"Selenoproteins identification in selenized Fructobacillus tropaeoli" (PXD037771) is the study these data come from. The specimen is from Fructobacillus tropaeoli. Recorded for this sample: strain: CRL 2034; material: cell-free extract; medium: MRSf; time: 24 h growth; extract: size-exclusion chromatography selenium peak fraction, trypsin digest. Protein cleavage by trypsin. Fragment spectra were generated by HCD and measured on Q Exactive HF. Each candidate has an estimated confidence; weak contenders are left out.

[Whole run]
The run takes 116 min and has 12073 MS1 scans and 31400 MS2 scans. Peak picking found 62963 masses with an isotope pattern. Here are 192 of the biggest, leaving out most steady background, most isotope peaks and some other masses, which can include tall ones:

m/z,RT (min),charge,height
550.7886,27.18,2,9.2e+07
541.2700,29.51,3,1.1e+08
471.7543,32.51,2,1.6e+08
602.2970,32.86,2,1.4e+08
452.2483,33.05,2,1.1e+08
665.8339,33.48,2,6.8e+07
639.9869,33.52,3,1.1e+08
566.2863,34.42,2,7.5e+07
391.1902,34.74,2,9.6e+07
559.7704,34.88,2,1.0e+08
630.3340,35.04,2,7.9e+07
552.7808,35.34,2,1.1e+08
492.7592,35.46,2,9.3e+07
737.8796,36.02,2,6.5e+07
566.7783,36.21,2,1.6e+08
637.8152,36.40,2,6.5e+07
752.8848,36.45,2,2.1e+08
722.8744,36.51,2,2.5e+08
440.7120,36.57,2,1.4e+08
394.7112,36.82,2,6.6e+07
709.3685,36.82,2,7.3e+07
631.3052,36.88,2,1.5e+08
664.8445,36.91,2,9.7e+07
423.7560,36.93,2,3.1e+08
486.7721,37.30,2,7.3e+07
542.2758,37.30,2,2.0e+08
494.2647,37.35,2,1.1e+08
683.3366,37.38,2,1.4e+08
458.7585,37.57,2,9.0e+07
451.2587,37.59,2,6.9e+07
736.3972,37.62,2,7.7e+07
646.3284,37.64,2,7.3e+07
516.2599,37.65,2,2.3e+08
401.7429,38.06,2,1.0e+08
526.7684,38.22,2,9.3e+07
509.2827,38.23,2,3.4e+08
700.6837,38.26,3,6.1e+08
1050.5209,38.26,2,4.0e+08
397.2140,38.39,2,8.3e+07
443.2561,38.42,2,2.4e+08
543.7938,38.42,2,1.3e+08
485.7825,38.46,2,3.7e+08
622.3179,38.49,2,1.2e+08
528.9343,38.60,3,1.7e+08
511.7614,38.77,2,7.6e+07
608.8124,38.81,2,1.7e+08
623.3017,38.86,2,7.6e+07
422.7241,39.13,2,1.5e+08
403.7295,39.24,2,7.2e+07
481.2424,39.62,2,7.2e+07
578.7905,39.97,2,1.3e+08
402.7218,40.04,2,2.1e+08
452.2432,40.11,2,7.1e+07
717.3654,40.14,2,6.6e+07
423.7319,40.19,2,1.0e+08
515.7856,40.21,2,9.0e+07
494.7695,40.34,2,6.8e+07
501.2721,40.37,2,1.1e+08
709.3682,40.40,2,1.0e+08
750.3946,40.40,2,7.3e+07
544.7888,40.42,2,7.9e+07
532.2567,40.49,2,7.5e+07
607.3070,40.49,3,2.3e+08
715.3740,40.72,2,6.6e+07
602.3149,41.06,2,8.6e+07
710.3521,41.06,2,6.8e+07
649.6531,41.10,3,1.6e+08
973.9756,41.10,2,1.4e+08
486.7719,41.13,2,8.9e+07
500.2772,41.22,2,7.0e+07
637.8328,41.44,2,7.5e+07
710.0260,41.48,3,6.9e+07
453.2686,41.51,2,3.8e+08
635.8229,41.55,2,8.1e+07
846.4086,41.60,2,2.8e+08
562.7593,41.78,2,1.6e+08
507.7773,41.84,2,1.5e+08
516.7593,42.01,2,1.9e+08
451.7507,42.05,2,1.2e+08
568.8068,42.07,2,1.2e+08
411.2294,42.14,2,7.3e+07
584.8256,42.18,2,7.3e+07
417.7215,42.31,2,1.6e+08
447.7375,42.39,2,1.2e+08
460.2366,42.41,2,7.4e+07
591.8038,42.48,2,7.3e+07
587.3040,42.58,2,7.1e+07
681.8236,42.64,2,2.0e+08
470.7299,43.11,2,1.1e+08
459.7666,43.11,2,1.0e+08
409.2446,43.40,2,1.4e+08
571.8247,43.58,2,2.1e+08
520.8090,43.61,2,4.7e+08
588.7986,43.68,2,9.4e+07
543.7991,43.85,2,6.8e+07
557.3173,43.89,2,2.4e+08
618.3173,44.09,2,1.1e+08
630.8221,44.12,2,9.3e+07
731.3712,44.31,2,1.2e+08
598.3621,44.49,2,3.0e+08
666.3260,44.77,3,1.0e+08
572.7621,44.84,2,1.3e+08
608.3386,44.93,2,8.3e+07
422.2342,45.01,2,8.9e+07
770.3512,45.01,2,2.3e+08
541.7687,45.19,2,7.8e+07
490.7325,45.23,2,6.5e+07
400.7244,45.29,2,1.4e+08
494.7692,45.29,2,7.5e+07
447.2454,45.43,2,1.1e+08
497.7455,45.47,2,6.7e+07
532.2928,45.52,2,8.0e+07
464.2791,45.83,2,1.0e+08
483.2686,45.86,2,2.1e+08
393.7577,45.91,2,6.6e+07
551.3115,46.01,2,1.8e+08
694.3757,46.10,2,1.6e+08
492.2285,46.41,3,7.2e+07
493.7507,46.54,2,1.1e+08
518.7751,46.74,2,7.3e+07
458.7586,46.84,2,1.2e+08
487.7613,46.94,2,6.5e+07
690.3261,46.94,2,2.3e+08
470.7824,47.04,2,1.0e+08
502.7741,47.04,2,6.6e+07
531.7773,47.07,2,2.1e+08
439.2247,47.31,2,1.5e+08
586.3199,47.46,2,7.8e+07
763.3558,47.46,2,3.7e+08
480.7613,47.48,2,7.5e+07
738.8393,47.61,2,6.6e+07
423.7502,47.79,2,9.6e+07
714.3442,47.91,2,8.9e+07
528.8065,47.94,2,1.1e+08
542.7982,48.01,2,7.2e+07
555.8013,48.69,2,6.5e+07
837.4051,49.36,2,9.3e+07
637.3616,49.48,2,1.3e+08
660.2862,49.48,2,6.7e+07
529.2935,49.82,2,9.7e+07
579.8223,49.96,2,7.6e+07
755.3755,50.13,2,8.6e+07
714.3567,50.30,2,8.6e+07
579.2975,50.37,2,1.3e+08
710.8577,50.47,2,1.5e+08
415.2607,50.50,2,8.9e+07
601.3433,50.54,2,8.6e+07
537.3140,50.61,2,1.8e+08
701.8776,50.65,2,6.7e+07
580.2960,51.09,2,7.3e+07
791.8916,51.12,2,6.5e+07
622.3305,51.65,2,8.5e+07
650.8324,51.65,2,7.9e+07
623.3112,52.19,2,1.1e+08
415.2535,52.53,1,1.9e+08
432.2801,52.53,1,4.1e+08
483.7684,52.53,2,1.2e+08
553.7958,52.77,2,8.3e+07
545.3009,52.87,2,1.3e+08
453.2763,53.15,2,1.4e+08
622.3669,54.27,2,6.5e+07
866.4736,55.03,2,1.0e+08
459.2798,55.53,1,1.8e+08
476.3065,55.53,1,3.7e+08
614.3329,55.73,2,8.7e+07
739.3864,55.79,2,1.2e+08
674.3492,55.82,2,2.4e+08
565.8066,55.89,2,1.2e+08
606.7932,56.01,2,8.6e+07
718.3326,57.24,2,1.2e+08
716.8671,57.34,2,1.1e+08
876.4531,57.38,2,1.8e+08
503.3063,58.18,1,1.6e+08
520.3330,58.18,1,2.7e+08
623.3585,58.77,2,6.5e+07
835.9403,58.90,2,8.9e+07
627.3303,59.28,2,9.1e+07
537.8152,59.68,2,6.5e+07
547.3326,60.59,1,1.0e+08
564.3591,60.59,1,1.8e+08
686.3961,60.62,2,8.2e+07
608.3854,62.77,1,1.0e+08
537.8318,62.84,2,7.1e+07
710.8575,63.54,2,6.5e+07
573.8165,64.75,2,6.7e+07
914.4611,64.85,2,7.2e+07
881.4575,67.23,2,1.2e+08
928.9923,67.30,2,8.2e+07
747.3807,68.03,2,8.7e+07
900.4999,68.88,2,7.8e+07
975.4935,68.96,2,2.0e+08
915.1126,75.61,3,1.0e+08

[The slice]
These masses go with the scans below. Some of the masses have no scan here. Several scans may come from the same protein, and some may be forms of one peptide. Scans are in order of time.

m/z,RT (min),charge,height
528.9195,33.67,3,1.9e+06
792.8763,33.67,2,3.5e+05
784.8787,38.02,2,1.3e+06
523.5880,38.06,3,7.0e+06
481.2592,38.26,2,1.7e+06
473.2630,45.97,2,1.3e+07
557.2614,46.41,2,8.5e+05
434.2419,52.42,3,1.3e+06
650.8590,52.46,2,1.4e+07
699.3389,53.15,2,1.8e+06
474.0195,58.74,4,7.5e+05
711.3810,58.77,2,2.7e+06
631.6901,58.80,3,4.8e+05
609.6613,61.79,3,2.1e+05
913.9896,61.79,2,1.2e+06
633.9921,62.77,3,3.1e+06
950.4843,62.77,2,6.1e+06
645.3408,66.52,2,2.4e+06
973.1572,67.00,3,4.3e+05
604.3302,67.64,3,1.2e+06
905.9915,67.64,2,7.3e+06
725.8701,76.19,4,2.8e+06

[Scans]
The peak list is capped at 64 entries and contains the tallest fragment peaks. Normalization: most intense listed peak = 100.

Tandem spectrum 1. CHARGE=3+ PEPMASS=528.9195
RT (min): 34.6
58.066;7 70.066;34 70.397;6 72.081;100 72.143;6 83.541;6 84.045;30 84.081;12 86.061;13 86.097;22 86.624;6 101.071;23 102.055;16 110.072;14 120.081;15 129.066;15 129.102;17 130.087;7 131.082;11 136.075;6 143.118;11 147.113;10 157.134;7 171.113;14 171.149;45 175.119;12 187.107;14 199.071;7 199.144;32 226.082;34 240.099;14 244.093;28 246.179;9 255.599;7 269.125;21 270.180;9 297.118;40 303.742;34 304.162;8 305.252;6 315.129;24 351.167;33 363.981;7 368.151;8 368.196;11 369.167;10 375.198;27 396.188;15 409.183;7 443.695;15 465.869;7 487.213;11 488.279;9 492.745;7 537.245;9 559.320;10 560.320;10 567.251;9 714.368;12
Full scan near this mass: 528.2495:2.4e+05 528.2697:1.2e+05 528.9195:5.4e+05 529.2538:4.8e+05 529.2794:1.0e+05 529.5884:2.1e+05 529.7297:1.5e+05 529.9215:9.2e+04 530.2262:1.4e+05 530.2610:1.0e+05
Candidate: ENAVVVSPDHGGM[Oxidation]TR
Probability: 90%
Other contenders: none
Protein: Ribose-phosphate pyrophosphokinase (prsA, A0A3F3HGJ3)
Peak identities: imm. V at 72.081, b3-18 at 297.118, imm. P at 70.066, b2-18 at 226.082, imm. E-18 at 84.045, b2 at 244.093, b3 at 315.129, y5^2 at 269.125, a1 at 102.055, y8^2 at 443.695, b4-18 at 396.188, imm. H at 110.072, y1 at 175.119, y9^2 at 487.213, y5 at 537.245, int AVV at 270.180

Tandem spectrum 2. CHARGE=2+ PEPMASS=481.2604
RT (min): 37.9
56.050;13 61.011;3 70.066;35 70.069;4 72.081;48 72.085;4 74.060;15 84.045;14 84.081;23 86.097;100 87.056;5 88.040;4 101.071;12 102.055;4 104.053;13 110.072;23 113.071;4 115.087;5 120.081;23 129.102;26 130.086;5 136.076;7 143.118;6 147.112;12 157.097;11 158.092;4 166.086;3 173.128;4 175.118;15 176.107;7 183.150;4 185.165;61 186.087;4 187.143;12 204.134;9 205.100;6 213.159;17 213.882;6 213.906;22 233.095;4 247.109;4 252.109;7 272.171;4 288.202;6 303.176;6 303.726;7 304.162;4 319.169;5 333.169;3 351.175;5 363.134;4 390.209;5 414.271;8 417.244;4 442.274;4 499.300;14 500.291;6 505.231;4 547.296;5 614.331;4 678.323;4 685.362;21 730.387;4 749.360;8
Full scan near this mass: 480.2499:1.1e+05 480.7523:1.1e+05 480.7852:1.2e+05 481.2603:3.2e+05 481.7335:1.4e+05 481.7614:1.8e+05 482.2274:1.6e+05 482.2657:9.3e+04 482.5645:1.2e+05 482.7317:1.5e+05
Candidate: LVANM[Oxidation]IER
Probability: 98%
Other contenders: none
Protein: Ribose-phosphate pyrophosphokinase (prsA, A0A3F3HGJ3)
Peak identities: imm. L/I at 86.097, a2 at 185.165, imm. V at 72.081, y6-64 at 685.362, b2 at 213.159, y1 at 175.118, imm. E-18 at 84.045, imm. M at 104.053, y6 at 749.360, imm. N at 87.056, y5 at 678.323, imm. E at 102.055, y2 at 304.162, y3 at 417.244, y1-17 at 158.092

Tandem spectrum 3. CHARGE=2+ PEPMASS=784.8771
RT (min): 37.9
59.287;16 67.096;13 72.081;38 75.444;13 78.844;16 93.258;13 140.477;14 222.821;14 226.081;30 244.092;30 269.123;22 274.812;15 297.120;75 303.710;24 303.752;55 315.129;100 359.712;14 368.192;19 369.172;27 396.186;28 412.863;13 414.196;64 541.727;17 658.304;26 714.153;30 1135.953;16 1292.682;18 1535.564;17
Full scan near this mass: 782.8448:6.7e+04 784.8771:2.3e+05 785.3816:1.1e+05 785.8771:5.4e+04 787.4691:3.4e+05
Candidate: ENAVVVSPDHGGMTR
Probability: 90%
Other contenders: none
Protein: Ribose-phosphate pyrophosphokinase (prsA, A0A3F3HGJ3)
Peak identities: b3 at 315.129, b3-18 at 297.120, b4 at 414.196, imm. V at 72.081, b2 at 244.092, b2-18 at 226.081, b4-18 at 396.186, y6 at 658.304

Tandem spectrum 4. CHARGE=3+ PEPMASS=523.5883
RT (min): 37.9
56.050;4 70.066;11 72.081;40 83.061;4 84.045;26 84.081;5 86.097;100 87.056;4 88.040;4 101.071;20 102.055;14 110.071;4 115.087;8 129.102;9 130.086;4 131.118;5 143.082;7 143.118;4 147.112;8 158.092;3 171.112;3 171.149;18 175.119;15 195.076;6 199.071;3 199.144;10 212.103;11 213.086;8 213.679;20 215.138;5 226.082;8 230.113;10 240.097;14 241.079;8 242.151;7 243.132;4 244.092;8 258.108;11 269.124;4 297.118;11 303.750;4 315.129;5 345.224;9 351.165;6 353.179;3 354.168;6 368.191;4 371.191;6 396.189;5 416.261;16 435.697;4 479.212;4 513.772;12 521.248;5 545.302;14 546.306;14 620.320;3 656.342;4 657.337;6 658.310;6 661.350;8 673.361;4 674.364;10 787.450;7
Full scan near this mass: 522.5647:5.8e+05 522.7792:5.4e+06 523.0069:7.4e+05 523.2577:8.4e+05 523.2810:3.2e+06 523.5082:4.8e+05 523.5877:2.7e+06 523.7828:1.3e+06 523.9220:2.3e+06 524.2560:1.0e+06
The same neutral mass as scan 3, at another charge and at about the same time. Shared peaks include that scan's b2, b3 and y6.
Candidate: ENAVVVSPDHGGMTR
Probability: 99%
Other contenders: none
Protein: Ribose-phosphate pyrophosphokinase (prsA, A0A3F3HGJ3)
Peak identities: imm. V at 72.081, imm. E-18 at 84.045, y1 at 175.119, a1 at 102.055, b3-18 at 297.118, imm. P at 70.066, b2-18 at 226.082, b2 at 244.092, y6 at 658.310, b3 at 315.129, y5 at 521.248, b4-18 at 396.189, imm. H at 110.071, imm. D at 88.040, y8^2 at 435.697, imm. N at 87.056, y9^2 at 479.212, y1-17 at 158.092
Apparently also in the isolation window: QELQEAGLR/2 at m/z 522.28, with b2 at 258.108, y3 at 345.224, b3 at 371.191, y4 at 416.261, y5 at 545.302, y6 at 673.361

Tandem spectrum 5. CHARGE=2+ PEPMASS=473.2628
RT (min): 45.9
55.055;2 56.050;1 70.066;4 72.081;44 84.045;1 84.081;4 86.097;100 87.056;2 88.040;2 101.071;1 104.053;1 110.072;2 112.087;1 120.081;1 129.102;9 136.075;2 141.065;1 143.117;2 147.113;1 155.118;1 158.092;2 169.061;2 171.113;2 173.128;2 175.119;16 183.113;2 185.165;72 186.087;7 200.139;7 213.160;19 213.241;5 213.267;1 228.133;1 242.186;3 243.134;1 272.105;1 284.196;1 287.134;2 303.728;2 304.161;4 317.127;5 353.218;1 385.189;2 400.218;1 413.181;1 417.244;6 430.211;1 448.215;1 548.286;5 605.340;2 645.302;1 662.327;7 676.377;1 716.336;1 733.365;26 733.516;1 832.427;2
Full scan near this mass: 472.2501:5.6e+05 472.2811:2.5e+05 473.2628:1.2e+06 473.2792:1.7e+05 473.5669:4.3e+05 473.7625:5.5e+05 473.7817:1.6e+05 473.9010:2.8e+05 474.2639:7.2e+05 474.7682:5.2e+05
Compared with scan 2, this peptide measures about 16.00 Da lighter. Recurring here: scan 2's b2, y1, y2 and y3. Shifted by that mass: scan 2's y5 to 662.327, y6 to 733.365.
Candidate: LVANMIER
Probability: 99%
Other contenders: none
Protein: Ribose-phosphate pyrophosphokinase (prsA, A0A3F3HGJ3)
Peak identities: imm. L/I at 86.097, a2 at 185.165, imm. V at 72.081, y6 at 733.365, b2 at 213.160, y1 at 175.119, int AN at 186.087, y5 at 662.327, y3 at 417.244, int ANM at 317.127, y4 at 548.286, y2 at 304.161, y2-17 at 287.134, int VA-28 at 143.117, imm. N at 87.056, y1-17 at 158.092, int VA at 171.113, y7 at 832.427, y6-17 at 716.336, y3-17 at 400.218, y5-17 at 645.302, int ANMI at 430.211, imm. R-17 at 112.087, imm. E-18 at 84.045, imm. M at 104.053, b3 at 284.196, int IE at 243.134

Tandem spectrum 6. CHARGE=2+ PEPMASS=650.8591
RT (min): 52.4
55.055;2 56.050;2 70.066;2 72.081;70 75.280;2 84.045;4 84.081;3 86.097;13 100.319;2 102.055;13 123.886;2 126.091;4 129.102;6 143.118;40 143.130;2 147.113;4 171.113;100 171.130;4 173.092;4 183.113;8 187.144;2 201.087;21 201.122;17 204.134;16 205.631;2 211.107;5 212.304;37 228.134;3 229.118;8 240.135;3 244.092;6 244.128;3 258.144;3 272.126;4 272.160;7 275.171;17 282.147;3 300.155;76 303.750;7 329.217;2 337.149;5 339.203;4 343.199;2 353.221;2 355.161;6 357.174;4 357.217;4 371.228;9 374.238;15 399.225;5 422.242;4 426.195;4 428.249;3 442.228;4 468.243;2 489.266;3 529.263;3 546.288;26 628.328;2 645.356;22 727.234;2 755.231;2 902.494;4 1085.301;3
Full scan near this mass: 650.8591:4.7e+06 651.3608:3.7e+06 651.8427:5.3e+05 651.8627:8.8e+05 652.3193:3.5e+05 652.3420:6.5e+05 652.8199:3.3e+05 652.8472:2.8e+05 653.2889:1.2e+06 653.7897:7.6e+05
Candidate: VAEVGSIVGDVAGK
Probability: 99%
Other contenders: none
Protein: Ribose-phosphate pyrophosphokinase (prsA, A0A3F3HGJ3)
Peak identities: b2 at 171.113, b3 at 300.155, imm. V at 72.081, a2 at 143.118, y6 at 546.288, y7 at 645.356, int AE at 201.087, y3 at 275.171, int SI at 201.122, y2 at 204.134, y4 at 374.238, imm. L/I at 86.097, imm. E at 102.055, a4 at 371.228, int EV at 229.118, int SI-18 at 183.113, a3 at 272.160, y1-18 at 129.102, b4 at 399.225, int EV-18 at 211.107, y4-17 at 357.217, int VGD at 272.126, imm. E-18 at 84.045, y10 at 902.494, y1 at 147.113, int AE-28 at 173.092, int AEVG at 357.174, y5 at 489.266, int VAG at 228.134, y6-17 at 529.263, imm. K-17 at 84.081, y3-17 at 258.144, b3-18 at 282.147, int VGS at 244.128, y7-17 at 628.328

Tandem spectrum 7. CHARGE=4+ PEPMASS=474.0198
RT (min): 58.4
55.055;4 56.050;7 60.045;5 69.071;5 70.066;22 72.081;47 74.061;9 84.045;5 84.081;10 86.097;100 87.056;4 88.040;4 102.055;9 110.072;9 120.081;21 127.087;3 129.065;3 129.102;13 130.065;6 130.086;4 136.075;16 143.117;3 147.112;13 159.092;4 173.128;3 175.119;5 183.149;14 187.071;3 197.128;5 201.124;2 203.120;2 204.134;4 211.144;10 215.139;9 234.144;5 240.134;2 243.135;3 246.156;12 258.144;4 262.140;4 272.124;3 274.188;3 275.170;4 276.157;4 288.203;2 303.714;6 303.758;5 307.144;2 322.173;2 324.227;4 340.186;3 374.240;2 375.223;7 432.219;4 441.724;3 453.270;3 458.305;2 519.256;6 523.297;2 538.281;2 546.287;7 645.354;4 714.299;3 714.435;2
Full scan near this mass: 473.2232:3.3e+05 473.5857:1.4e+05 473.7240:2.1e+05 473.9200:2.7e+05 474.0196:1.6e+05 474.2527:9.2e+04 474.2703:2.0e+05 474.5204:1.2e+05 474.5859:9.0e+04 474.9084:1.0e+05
Relative to scan 6, this peptide measures about 592.35 Da heavier. Recurring here: that scan's y1, y2, y3, y4, y6 and y7.
Candidate: RPKPNVAEVGSIVGDVAGK
Probability: 90%
Other contenders: none
Protein: Ribose-phosphate pyrophosphokinase (prsA, A0A3F3HGJ3)
Peak identities: imm. L/I at 86.097, imm. V at 72.081, imm. P at 70.066, y1 at 147.112, y1-18 at 129.102, imm. K-17 at 84.081, y1^2 at 74.061, imm. E at 102.055, y6 at 546.287, imm. E-18 at 84.045, imm. S at 60.045, y1-17 at 130.086, imm. D at 88.040, y2 at 204.134, y7 at 645.354, y3-17 at 258.144, imm. N at 87.056, y3 at 275.170, int SI-28 at 173.128, int AG at 129.065, int VGD at 272.124, int SI at 201.124, y4 at 374.240

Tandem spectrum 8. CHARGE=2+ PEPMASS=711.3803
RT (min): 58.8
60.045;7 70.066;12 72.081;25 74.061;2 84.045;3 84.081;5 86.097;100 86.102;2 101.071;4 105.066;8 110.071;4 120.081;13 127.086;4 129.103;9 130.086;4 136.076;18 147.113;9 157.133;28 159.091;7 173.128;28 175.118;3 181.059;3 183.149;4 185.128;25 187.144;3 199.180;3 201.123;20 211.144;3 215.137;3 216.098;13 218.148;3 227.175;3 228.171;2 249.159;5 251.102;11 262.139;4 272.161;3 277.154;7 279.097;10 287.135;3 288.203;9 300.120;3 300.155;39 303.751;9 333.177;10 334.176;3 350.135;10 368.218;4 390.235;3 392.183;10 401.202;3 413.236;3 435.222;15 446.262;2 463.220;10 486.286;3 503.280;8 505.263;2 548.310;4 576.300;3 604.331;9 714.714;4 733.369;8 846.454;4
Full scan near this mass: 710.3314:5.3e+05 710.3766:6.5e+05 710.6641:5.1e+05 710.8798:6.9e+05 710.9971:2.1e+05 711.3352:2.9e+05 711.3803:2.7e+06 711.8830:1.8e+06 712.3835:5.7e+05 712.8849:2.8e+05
Candidate: LADYLIETGIADK
Probability: 99%
Other contenders: none
Protein: Ribose-phosphate pyrophosphokinase (prsA, A0A3F3HGJ3)
Peak identities: imm. L/I at 86.097, b3 at 300.155, a2 at 157.133, b2 at 185.128, imm. Y at 136.076, a4 at 435.222, int DY-28 at 251.102, int DY at 279.097, y3 at 333.177, int ADY at 350.135, int DYL at 392.183, b4 at 463.220, y1 at 147.113, y1-18 at 129.103, y6 at 604.331, y5 at 503.280, y7 at 733.369, int YL at 277.154, imm. K-17 at 84.081, int YL-28 at 249.159, y2 at 262.139, y8 at 846.454, y1-17 at 130.086, a5 at 548.310, b5 at 576.300, int LI at 227.175, int LI-28 at 199.180, a3 at 272.161, int YLI at 390.235, imm. E-18 at 84.045, int IETG at 401.202, imm. T at 74.061, y4 at 446.262, int DYLI at 505.263

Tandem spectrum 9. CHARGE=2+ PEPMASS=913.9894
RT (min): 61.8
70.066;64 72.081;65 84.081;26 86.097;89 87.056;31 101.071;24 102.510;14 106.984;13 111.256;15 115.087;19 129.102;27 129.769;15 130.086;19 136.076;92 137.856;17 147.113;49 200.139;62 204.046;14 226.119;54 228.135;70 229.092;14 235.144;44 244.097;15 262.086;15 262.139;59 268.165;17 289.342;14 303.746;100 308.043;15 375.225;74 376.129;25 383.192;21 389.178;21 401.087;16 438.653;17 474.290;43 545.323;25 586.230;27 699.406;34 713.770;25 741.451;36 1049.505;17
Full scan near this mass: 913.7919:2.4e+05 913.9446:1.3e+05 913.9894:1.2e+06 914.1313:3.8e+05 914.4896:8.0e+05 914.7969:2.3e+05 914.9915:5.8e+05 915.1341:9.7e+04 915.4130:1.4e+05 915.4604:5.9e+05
Candidate: NLNNM[Oxidation]LGLEAPVAVIDK
Probability: 90%
Other contenders: none
Protein: Ribose-phosphate pyrophosphokinase (prsA, A0A3F3HGJ3)
Peak identities: imm. L/I at 86.097, y3 at 375.225, b2 at 228.135, imm. V at 72.081, imm. P at 70.066, a2 at 200.139, y2 at 262.139, y1 at 147.113, y4 at 474.290, y7 at 741.451, a1 at 87.056, y1-18 at 129.102, b5-17 at 586.230, imm. K-17 at 84.081, y5 at 545.323, int NNM[Oxidation] at 376.129, y1-17 at 130.086, int APV at 268.165, int NM[Oxidation] at 262.086, int NN at 229.092

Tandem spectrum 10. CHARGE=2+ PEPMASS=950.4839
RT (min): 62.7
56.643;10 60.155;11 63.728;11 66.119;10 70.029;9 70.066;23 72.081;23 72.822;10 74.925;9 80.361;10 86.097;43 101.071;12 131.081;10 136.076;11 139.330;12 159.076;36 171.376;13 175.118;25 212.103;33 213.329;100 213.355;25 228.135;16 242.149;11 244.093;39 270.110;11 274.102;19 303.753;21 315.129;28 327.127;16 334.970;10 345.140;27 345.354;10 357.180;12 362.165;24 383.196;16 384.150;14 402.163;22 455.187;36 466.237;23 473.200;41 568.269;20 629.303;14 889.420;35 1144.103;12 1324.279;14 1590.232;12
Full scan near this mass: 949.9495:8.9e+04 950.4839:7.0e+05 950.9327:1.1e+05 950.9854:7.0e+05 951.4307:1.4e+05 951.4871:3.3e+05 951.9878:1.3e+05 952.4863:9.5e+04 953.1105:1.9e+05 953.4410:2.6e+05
Candidate: ASADQINVVLPYYGYAR
Probability: 90%
Other contenders: none
Protein: Ribose-phosphate pyrophosphokinase (prsA, A0A3F3HGJ3)
Peak identities: imm. L/I at 86.097, b5 at 473.200, int DQ at 244.093, b2 at 159.076, b5-18 at 455.187, y7 at 889.420, b3-18 at 212.103, int ADQ at 315.129, b4 at 345.140, y1 at 175.118, y4 at 466.237, imm. V at 72.081, imm. P at 70.066, int SADQ at 402.163, b6-18 at 568.269, int SAD at 274.102, b4-18 at 327.127, int IN at 228.135, y5 at 629.303, int DQI at 357.180, imm. Q at 101.071, imm. Y at 136.076, int QI at 242.149, a2 at 131.081

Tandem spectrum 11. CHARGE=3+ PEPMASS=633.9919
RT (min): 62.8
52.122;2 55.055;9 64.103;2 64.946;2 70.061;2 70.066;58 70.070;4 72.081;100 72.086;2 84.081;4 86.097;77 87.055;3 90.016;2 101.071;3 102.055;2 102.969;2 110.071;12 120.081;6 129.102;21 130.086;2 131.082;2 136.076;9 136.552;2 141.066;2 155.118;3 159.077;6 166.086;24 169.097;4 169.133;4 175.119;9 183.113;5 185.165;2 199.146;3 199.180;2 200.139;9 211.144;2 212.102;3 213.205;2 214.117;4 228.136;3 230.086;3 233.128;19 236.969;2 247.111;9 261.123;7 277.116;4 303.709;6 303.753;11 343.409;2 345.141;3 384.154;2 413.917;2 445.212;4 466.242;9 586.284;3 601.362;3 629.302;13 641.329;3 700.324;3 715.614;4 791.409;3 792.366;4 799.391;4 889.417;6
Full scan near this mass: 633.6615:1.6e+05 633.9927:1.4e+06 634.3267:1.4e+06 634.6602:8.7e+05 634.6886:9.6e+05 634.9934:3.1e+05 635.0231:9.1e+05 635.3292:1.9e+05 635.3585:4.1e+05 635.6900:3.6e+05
The same neutral mass as scan 10, in a different charge state and at about the same time. Shared peaks include that scan's b2, b4, y1, y4, y5 and y7.
Candidate: ASADQINVVLPYYGYAR
Probability: 99%
Other contenders: none
Protein: Ribose-phosphate pyrophosphokinase (prsA, A0A3F3HGJ3)
Peak identities: imm. V at 72.081, imm. L/I at 86.097, imm. P at 70.066, int PY-28 at 233.128, y5 at 629.302, imm. Y at 136.076, y4 at 466.242, y1 at 175.119, int IN-28 at 200.139, int PY at 261.123, y7 at 889.417, b2 at 159.077, int NV at 214.117, y6 at 792.366, y7^2 at 445.212, b8 at 799.391, int IN at 228.136, b7 at 700.324, b3-18 at 212.102, imm. N at 87.055, imm. Q at 101.071, b6 at 586.284, b4 at 345.141, int VV at 199.146, a2 at 131.082, b2-18 at 141.066, int YYG at 384.154, int LP at 211.144

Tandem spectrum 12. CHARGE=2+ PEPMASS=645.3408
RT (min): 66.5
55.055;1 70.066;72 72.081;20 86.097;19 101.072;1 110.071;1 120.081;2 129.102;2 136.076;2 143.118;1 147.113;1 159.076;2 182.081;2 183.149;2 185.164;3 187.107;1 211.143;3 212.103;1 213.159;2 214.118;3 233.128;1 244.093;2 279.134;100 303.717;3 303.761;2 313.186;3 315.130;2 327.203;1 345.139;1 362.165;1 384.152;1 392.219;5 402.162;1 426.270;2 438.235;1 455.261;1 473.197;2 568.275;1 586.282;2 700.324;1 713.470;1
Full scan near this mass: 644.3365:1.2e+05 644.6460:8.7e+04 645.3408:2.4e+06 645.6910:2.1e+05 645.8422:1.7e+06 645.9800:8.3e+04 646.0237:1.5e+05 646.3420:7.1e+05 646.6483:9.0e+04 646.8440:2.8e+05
Compared with scan 10, the neutral mass is about 610.29 Da lighter. Shared peaks include scan 10's b2, b4 and b5. Shifted by that mass: scan 10's y7 to 279.134 (y2 here).
Candidate: ASADQINVVLPY
Probability: 99%
Other contenders: none
Protein: Ribose-phosphate pyrophosphokinase (prsA, A0A3F3HGJ3)
Peak identities: y2 at 279.134, imm. P at 70.066, imm. V at 72.081, imm. L/I at 86.097, y3 at 392.219, int NVV at 313.186, int VL-28 at 185.164, int NV at 214.118, int LP at 211.143, b5 at 473.197, int LP-28 at 183.149, imm. Y at 136.076, y1 at 182.081, b2 at 159.076, int DQ at 244.093, int ADQ at 315.130, int VL at 213.159, b6 at 586.282, int INVV at 426.270, b4 at 345.139, int SADQ at 402.162, b7 at 700.324, int INV at 327.203, b6-18 at 568.275, imm. Q at 101.072, b3-18 at 212.103, int QINV at 455.261

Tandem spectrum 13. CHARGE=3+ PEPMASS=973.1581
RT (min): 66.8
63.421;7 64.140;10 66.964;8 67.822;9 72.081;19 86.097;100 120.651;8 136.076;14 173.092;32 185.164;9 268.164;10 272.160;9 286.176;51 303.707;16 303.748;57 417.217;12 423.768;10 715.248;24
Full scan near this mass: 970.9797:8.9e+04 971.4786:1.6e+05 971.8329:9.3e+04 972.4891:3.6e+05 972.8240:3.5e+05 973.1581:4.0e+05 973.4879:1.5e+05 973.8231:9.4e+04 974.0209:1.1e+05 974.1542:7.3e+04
Candidate: TAIMVDDM[Oxidation]IDTAGTITQGAQLVLEHGAK via the M+2 peak
Probability: 55%
Other contenders: none
Protein: Ribose-phosphate pyrophosphokinase (prsA, A0A3F3HGJ3), if the peptide is right
Peak identities: imm. L/I at 86.097, b3 at 286.176, b2 at 173.092, imm. V at 72.081, b4 at 417.217, b3-18 at 268.164, int GTI at 272.160

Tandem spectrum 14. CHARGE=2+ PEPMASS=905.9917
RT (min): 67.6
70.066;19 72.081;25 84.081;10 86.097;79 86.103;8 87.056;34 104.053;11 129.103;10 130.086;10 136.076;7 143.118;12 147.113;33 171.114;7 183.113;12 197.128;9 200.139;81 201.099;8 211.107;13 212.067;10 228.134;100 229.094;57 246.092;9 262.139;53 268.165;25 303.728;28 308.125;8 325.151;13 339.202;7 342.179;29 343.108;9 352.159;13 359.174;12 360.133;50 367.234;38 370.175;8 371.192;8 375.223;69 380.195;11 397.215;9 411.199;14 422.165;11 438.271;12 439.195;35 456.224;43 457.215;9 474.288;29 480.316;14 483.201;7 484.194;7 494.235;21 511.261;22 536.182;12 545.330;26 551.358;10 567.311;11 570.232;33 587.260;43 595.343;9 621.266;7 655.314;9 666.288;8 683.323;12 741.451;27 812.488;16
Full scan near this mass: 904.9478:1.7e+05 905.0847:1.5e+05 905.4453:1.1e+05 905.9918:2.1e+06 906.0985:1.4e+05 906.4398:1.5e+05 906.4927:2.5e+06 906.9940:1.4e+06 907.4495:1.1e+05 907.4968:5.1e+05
Compared with scan 9, this peptide measures about 16.00 Da lighter. Recurring here: that scan's b2, y1, y2, y3, y4, y5 and y7.
Candidate: NLNNMLGLEAPVAVIDK
Probability: 99%
Other contenders: none
Protein: Ribose-phosphate pyrophosphokinase (prsA, A0A3F3HGJ3)
Peak identities: b2 at 228.134, a2 at 200.139, imm. L/I at 86.097, y3 at 375.223, int NN at 229.094, y2 at 262.139, int NNM at 360.133, b4 at 456.224, b5 at 587.260, int PVAV at 367.234, b4-17 at 439.195, a1 at 87.056, y1 at 147.113, b5-17 at 570.232, y4 at 474.288, b3 at 342.179, y7 at 741.451, y5 at 545.330, imm. V at 72.081, int APV at 268.165, imm. P at 70.066, y8 at 812.488, int PVAVI at 480.316, b2-17 at 211.107, b3-17 at 325.151, int LG-28 at 143.118, int NML at 359.174, b6-17 at 683.323, imm. M at 104.053, imm. K-17 at 84.081, y1-17 at 130.086, y1-18 at 129.103, int PV at 197.128, int NM at 246.092, int PVAVID at 595.343, int NN-28 at 201.099, int GLEA at 371.192, int APVA at 339.202, int LG at 171.114

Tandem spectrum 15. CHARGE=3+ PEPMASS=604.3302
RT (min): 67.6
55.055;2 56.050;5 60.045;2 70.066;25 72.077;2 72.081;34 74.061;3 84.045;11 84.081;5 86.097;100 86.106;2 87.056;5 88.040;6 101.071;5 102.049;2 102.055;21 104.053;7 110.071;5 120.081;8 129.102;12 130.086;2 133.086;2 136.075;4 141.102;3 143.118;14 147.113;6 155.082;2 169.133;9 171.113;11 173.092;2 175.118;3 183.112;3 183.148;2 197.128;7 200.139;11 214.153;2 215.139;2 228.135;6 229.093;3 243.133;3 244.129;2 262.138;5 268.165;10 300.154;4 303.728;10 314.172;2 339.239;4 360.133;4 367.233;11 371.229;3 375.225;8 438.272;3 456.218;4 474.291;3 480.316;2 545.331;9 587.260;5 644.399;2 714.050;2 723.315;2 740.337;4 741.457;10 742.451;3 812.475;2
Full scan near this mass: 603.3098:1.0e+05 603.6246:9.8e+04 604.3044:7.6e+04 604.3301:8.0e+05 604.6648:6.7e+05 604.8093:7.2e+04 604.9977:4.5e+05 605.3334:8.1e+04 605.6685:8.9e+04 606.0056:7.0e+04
Same neutral mass as scan 14, at another charge and at about the same time. The peaks in common include that scan's b4, b5, y1, y2, y3, y4, y5 and y7.
Candidate: NLNNMLGLEAPVAVIDK
Probability: 99%
Other contenders: none
Protein: Ribose-phosphate pyrophosphokinase (prsA, A0A3F3HGJ3)
Peak identities: imm. L/I at 86.097, imm. V at 72.081, imm. P at 70.066, imm. E at 102.055, int LG-28 at 143.118, y1-18 at 129.102, int LG at 171.113, int PVAV at 367.233, imm. E-18 at 84.045, a2 at 200.139, int APV at 268.165, y7 at 741.457, int PV-28 at 169.133, y5 at 545.331, y3 at 375.225, int PV at 197.128, imm. M at 104.053, imm. D at 88.040, b2 at 228.135, y1 at 147.113, y2 at 262.138, a1 at 87.056, b5 at 587.260, imm. K-17 at 84.081, b7-17 at 740.337, b4 at 456.218, int NNM at 360.133, int GLE at 300.154, y4 at 474.291, int NN at 229.093, int LE at 243.133, y1^2 at 74.061, y7^2 at 371.229, y6 at 644.399, int PVAVI at 480.316, int LE-28 at 215.139, y1-17 at 130.086, int LEA at 314.172, y2-18 at 244.129

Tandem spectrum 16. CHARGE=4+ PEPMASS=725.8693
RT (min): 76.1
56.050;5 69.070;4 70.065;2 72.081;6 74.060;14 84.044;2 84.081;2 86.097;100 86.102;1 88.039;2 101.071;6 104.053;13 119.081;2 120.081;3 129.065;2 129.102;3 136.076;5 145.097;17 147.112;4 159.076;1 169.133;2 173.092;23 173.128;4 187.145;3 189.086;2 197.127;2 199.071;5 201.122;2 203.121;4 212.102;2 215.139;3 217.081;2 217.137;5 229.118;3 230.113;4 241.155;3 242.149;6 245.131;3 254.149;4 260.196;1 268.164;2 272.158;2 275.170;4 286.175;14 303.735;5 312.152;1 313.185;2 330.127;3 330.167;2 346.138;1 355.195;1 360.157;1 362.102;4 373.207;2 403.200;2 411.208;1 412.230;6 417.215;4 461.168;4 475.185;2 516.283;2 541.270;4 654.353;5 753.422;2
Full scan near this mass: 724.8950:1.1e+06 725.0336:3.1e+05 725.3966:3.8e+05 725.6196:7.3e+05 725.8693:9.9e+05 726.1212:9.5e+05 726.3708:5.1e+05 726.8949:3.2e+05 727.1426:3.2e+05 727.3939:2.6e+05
Candidate: TAIMVDDMIDTAGTITQGAQLVLEHGAK via the M+1 peak
Probability: 90%
Other contenders: none
Protein: Ribose-phosphate pyrophosphokinase (prsA, A0A3F3HGJ3)
Peak identities: imm. L/I at 86.097, b2 at 173.092, a2 at 145.097, y1^2 at 74.060, b3 at 286.175, imm. M at 104.053, imm. V at 72.081, int QL at 242.149, y4 at 412.230, imm. Q at 101.071, int IM-28 at 217.137, int DT-18 at 199.071, y6 at 654.353, y5 at 541.270, y1 at 147.112, int TQ at 230.113, b4 at 417.215, int GTI-18 at 254.149, int MVDD at 461.168, y3 at 275.170, int DDM at 362.102, int ID at 229.118, int IM at 245.131, int VDD at 330.127, int TI at 215.139, int TI-28 at 187.145, y1-18 at 129.102, int DT at 217.081, y2-17 at 201.122, y7 at 753.422, imm. E-18 at 84.044, int GTIT at 373.207, b5 at 516.283, int DDMI at 475.185, int TI-18 at 197.127, int AG at 129.065, int DT-28 at 189.086, imm. K-17 at 84.081, int IDT at 330.167, b3-18 at 268.164, int TQ-18 at 212.102, imm. D at 88.039, int GTI at 272.158, int AQL at 313.185, int DMI at 360.157, int GT at 159.076, int IDT-18 at 312.152

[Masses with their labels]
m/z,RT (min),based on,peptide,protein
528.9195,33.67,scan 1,ENAVVVSPDHGGM[Oxidation]TR,prsA
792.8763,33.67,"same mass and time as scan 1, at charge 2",ENAVVVSPDHGGM[Oxidation]TR,prsA
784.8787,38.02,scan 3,ENAVVVSPDHGGMTR,prsA
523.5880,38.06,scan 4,ENAVVVSPDHGGMTR,prsA
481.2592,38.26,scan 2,LVANM[Oxidation]IER,prsA
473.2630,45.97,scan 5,LVANMIER,prsA
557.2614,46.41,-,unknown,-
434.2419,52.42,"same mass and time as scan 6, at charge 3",VAEVGSIVGDVAGK,prsA
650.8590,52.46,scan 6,VAEVGSIVGDVAGK,prsA
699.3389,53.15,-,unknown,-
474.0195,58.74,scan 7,RPKPNVAEVGSIVGDVAGK,prsA
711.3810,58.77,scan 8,LADYLIETGIADK,prsA
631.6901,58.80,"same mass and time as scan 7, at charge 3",RPKPNVAEVGSIVGDVAGK,prsA
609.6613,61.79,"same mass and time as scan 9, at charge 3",NLNNM[Oxidation]LGLEAPVAVIDK,prsA
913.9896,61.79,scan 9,NLNNM[Oxidation]LGLEAPVAVIDK,prsA
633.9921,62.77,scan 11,ASADQINVVLPYYGYAR,prsA
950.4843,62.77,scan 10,ASADQINVVLPYYGYAR,prsA
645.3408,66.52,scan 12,ASADQINVVLPY,prsA
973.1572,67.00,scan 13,TAIMVDDM[Oxidation]IDTAGTITQGAQLVLEHGAK via the M+2 peak (uncertain),"prsA, if the peptide is right"
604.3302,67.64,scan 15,NLNNMLGLEAPVAVIDK,prsA
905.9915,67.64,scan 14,NLNNMLGLEAPVAVIDK,prsA
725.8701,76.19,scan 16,TAIMVDDMIDTAGTITQGAQLVLEHGAK via the M+1 peak,prsA

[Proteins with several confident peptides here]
- Scans 1, 2, 3, 4, 5, 6, 7, 8, 9, 10, 11, 12, 14, 15 and 16: 9 peptides of Ribose-phosphate pyrophosphokinase (prsA, A0A3F3HGJ3). These scans cover residues 82-98, 113-120, 153-180, 183-199 and 201-247 of its 329 residues. Scan 13 may belong here too.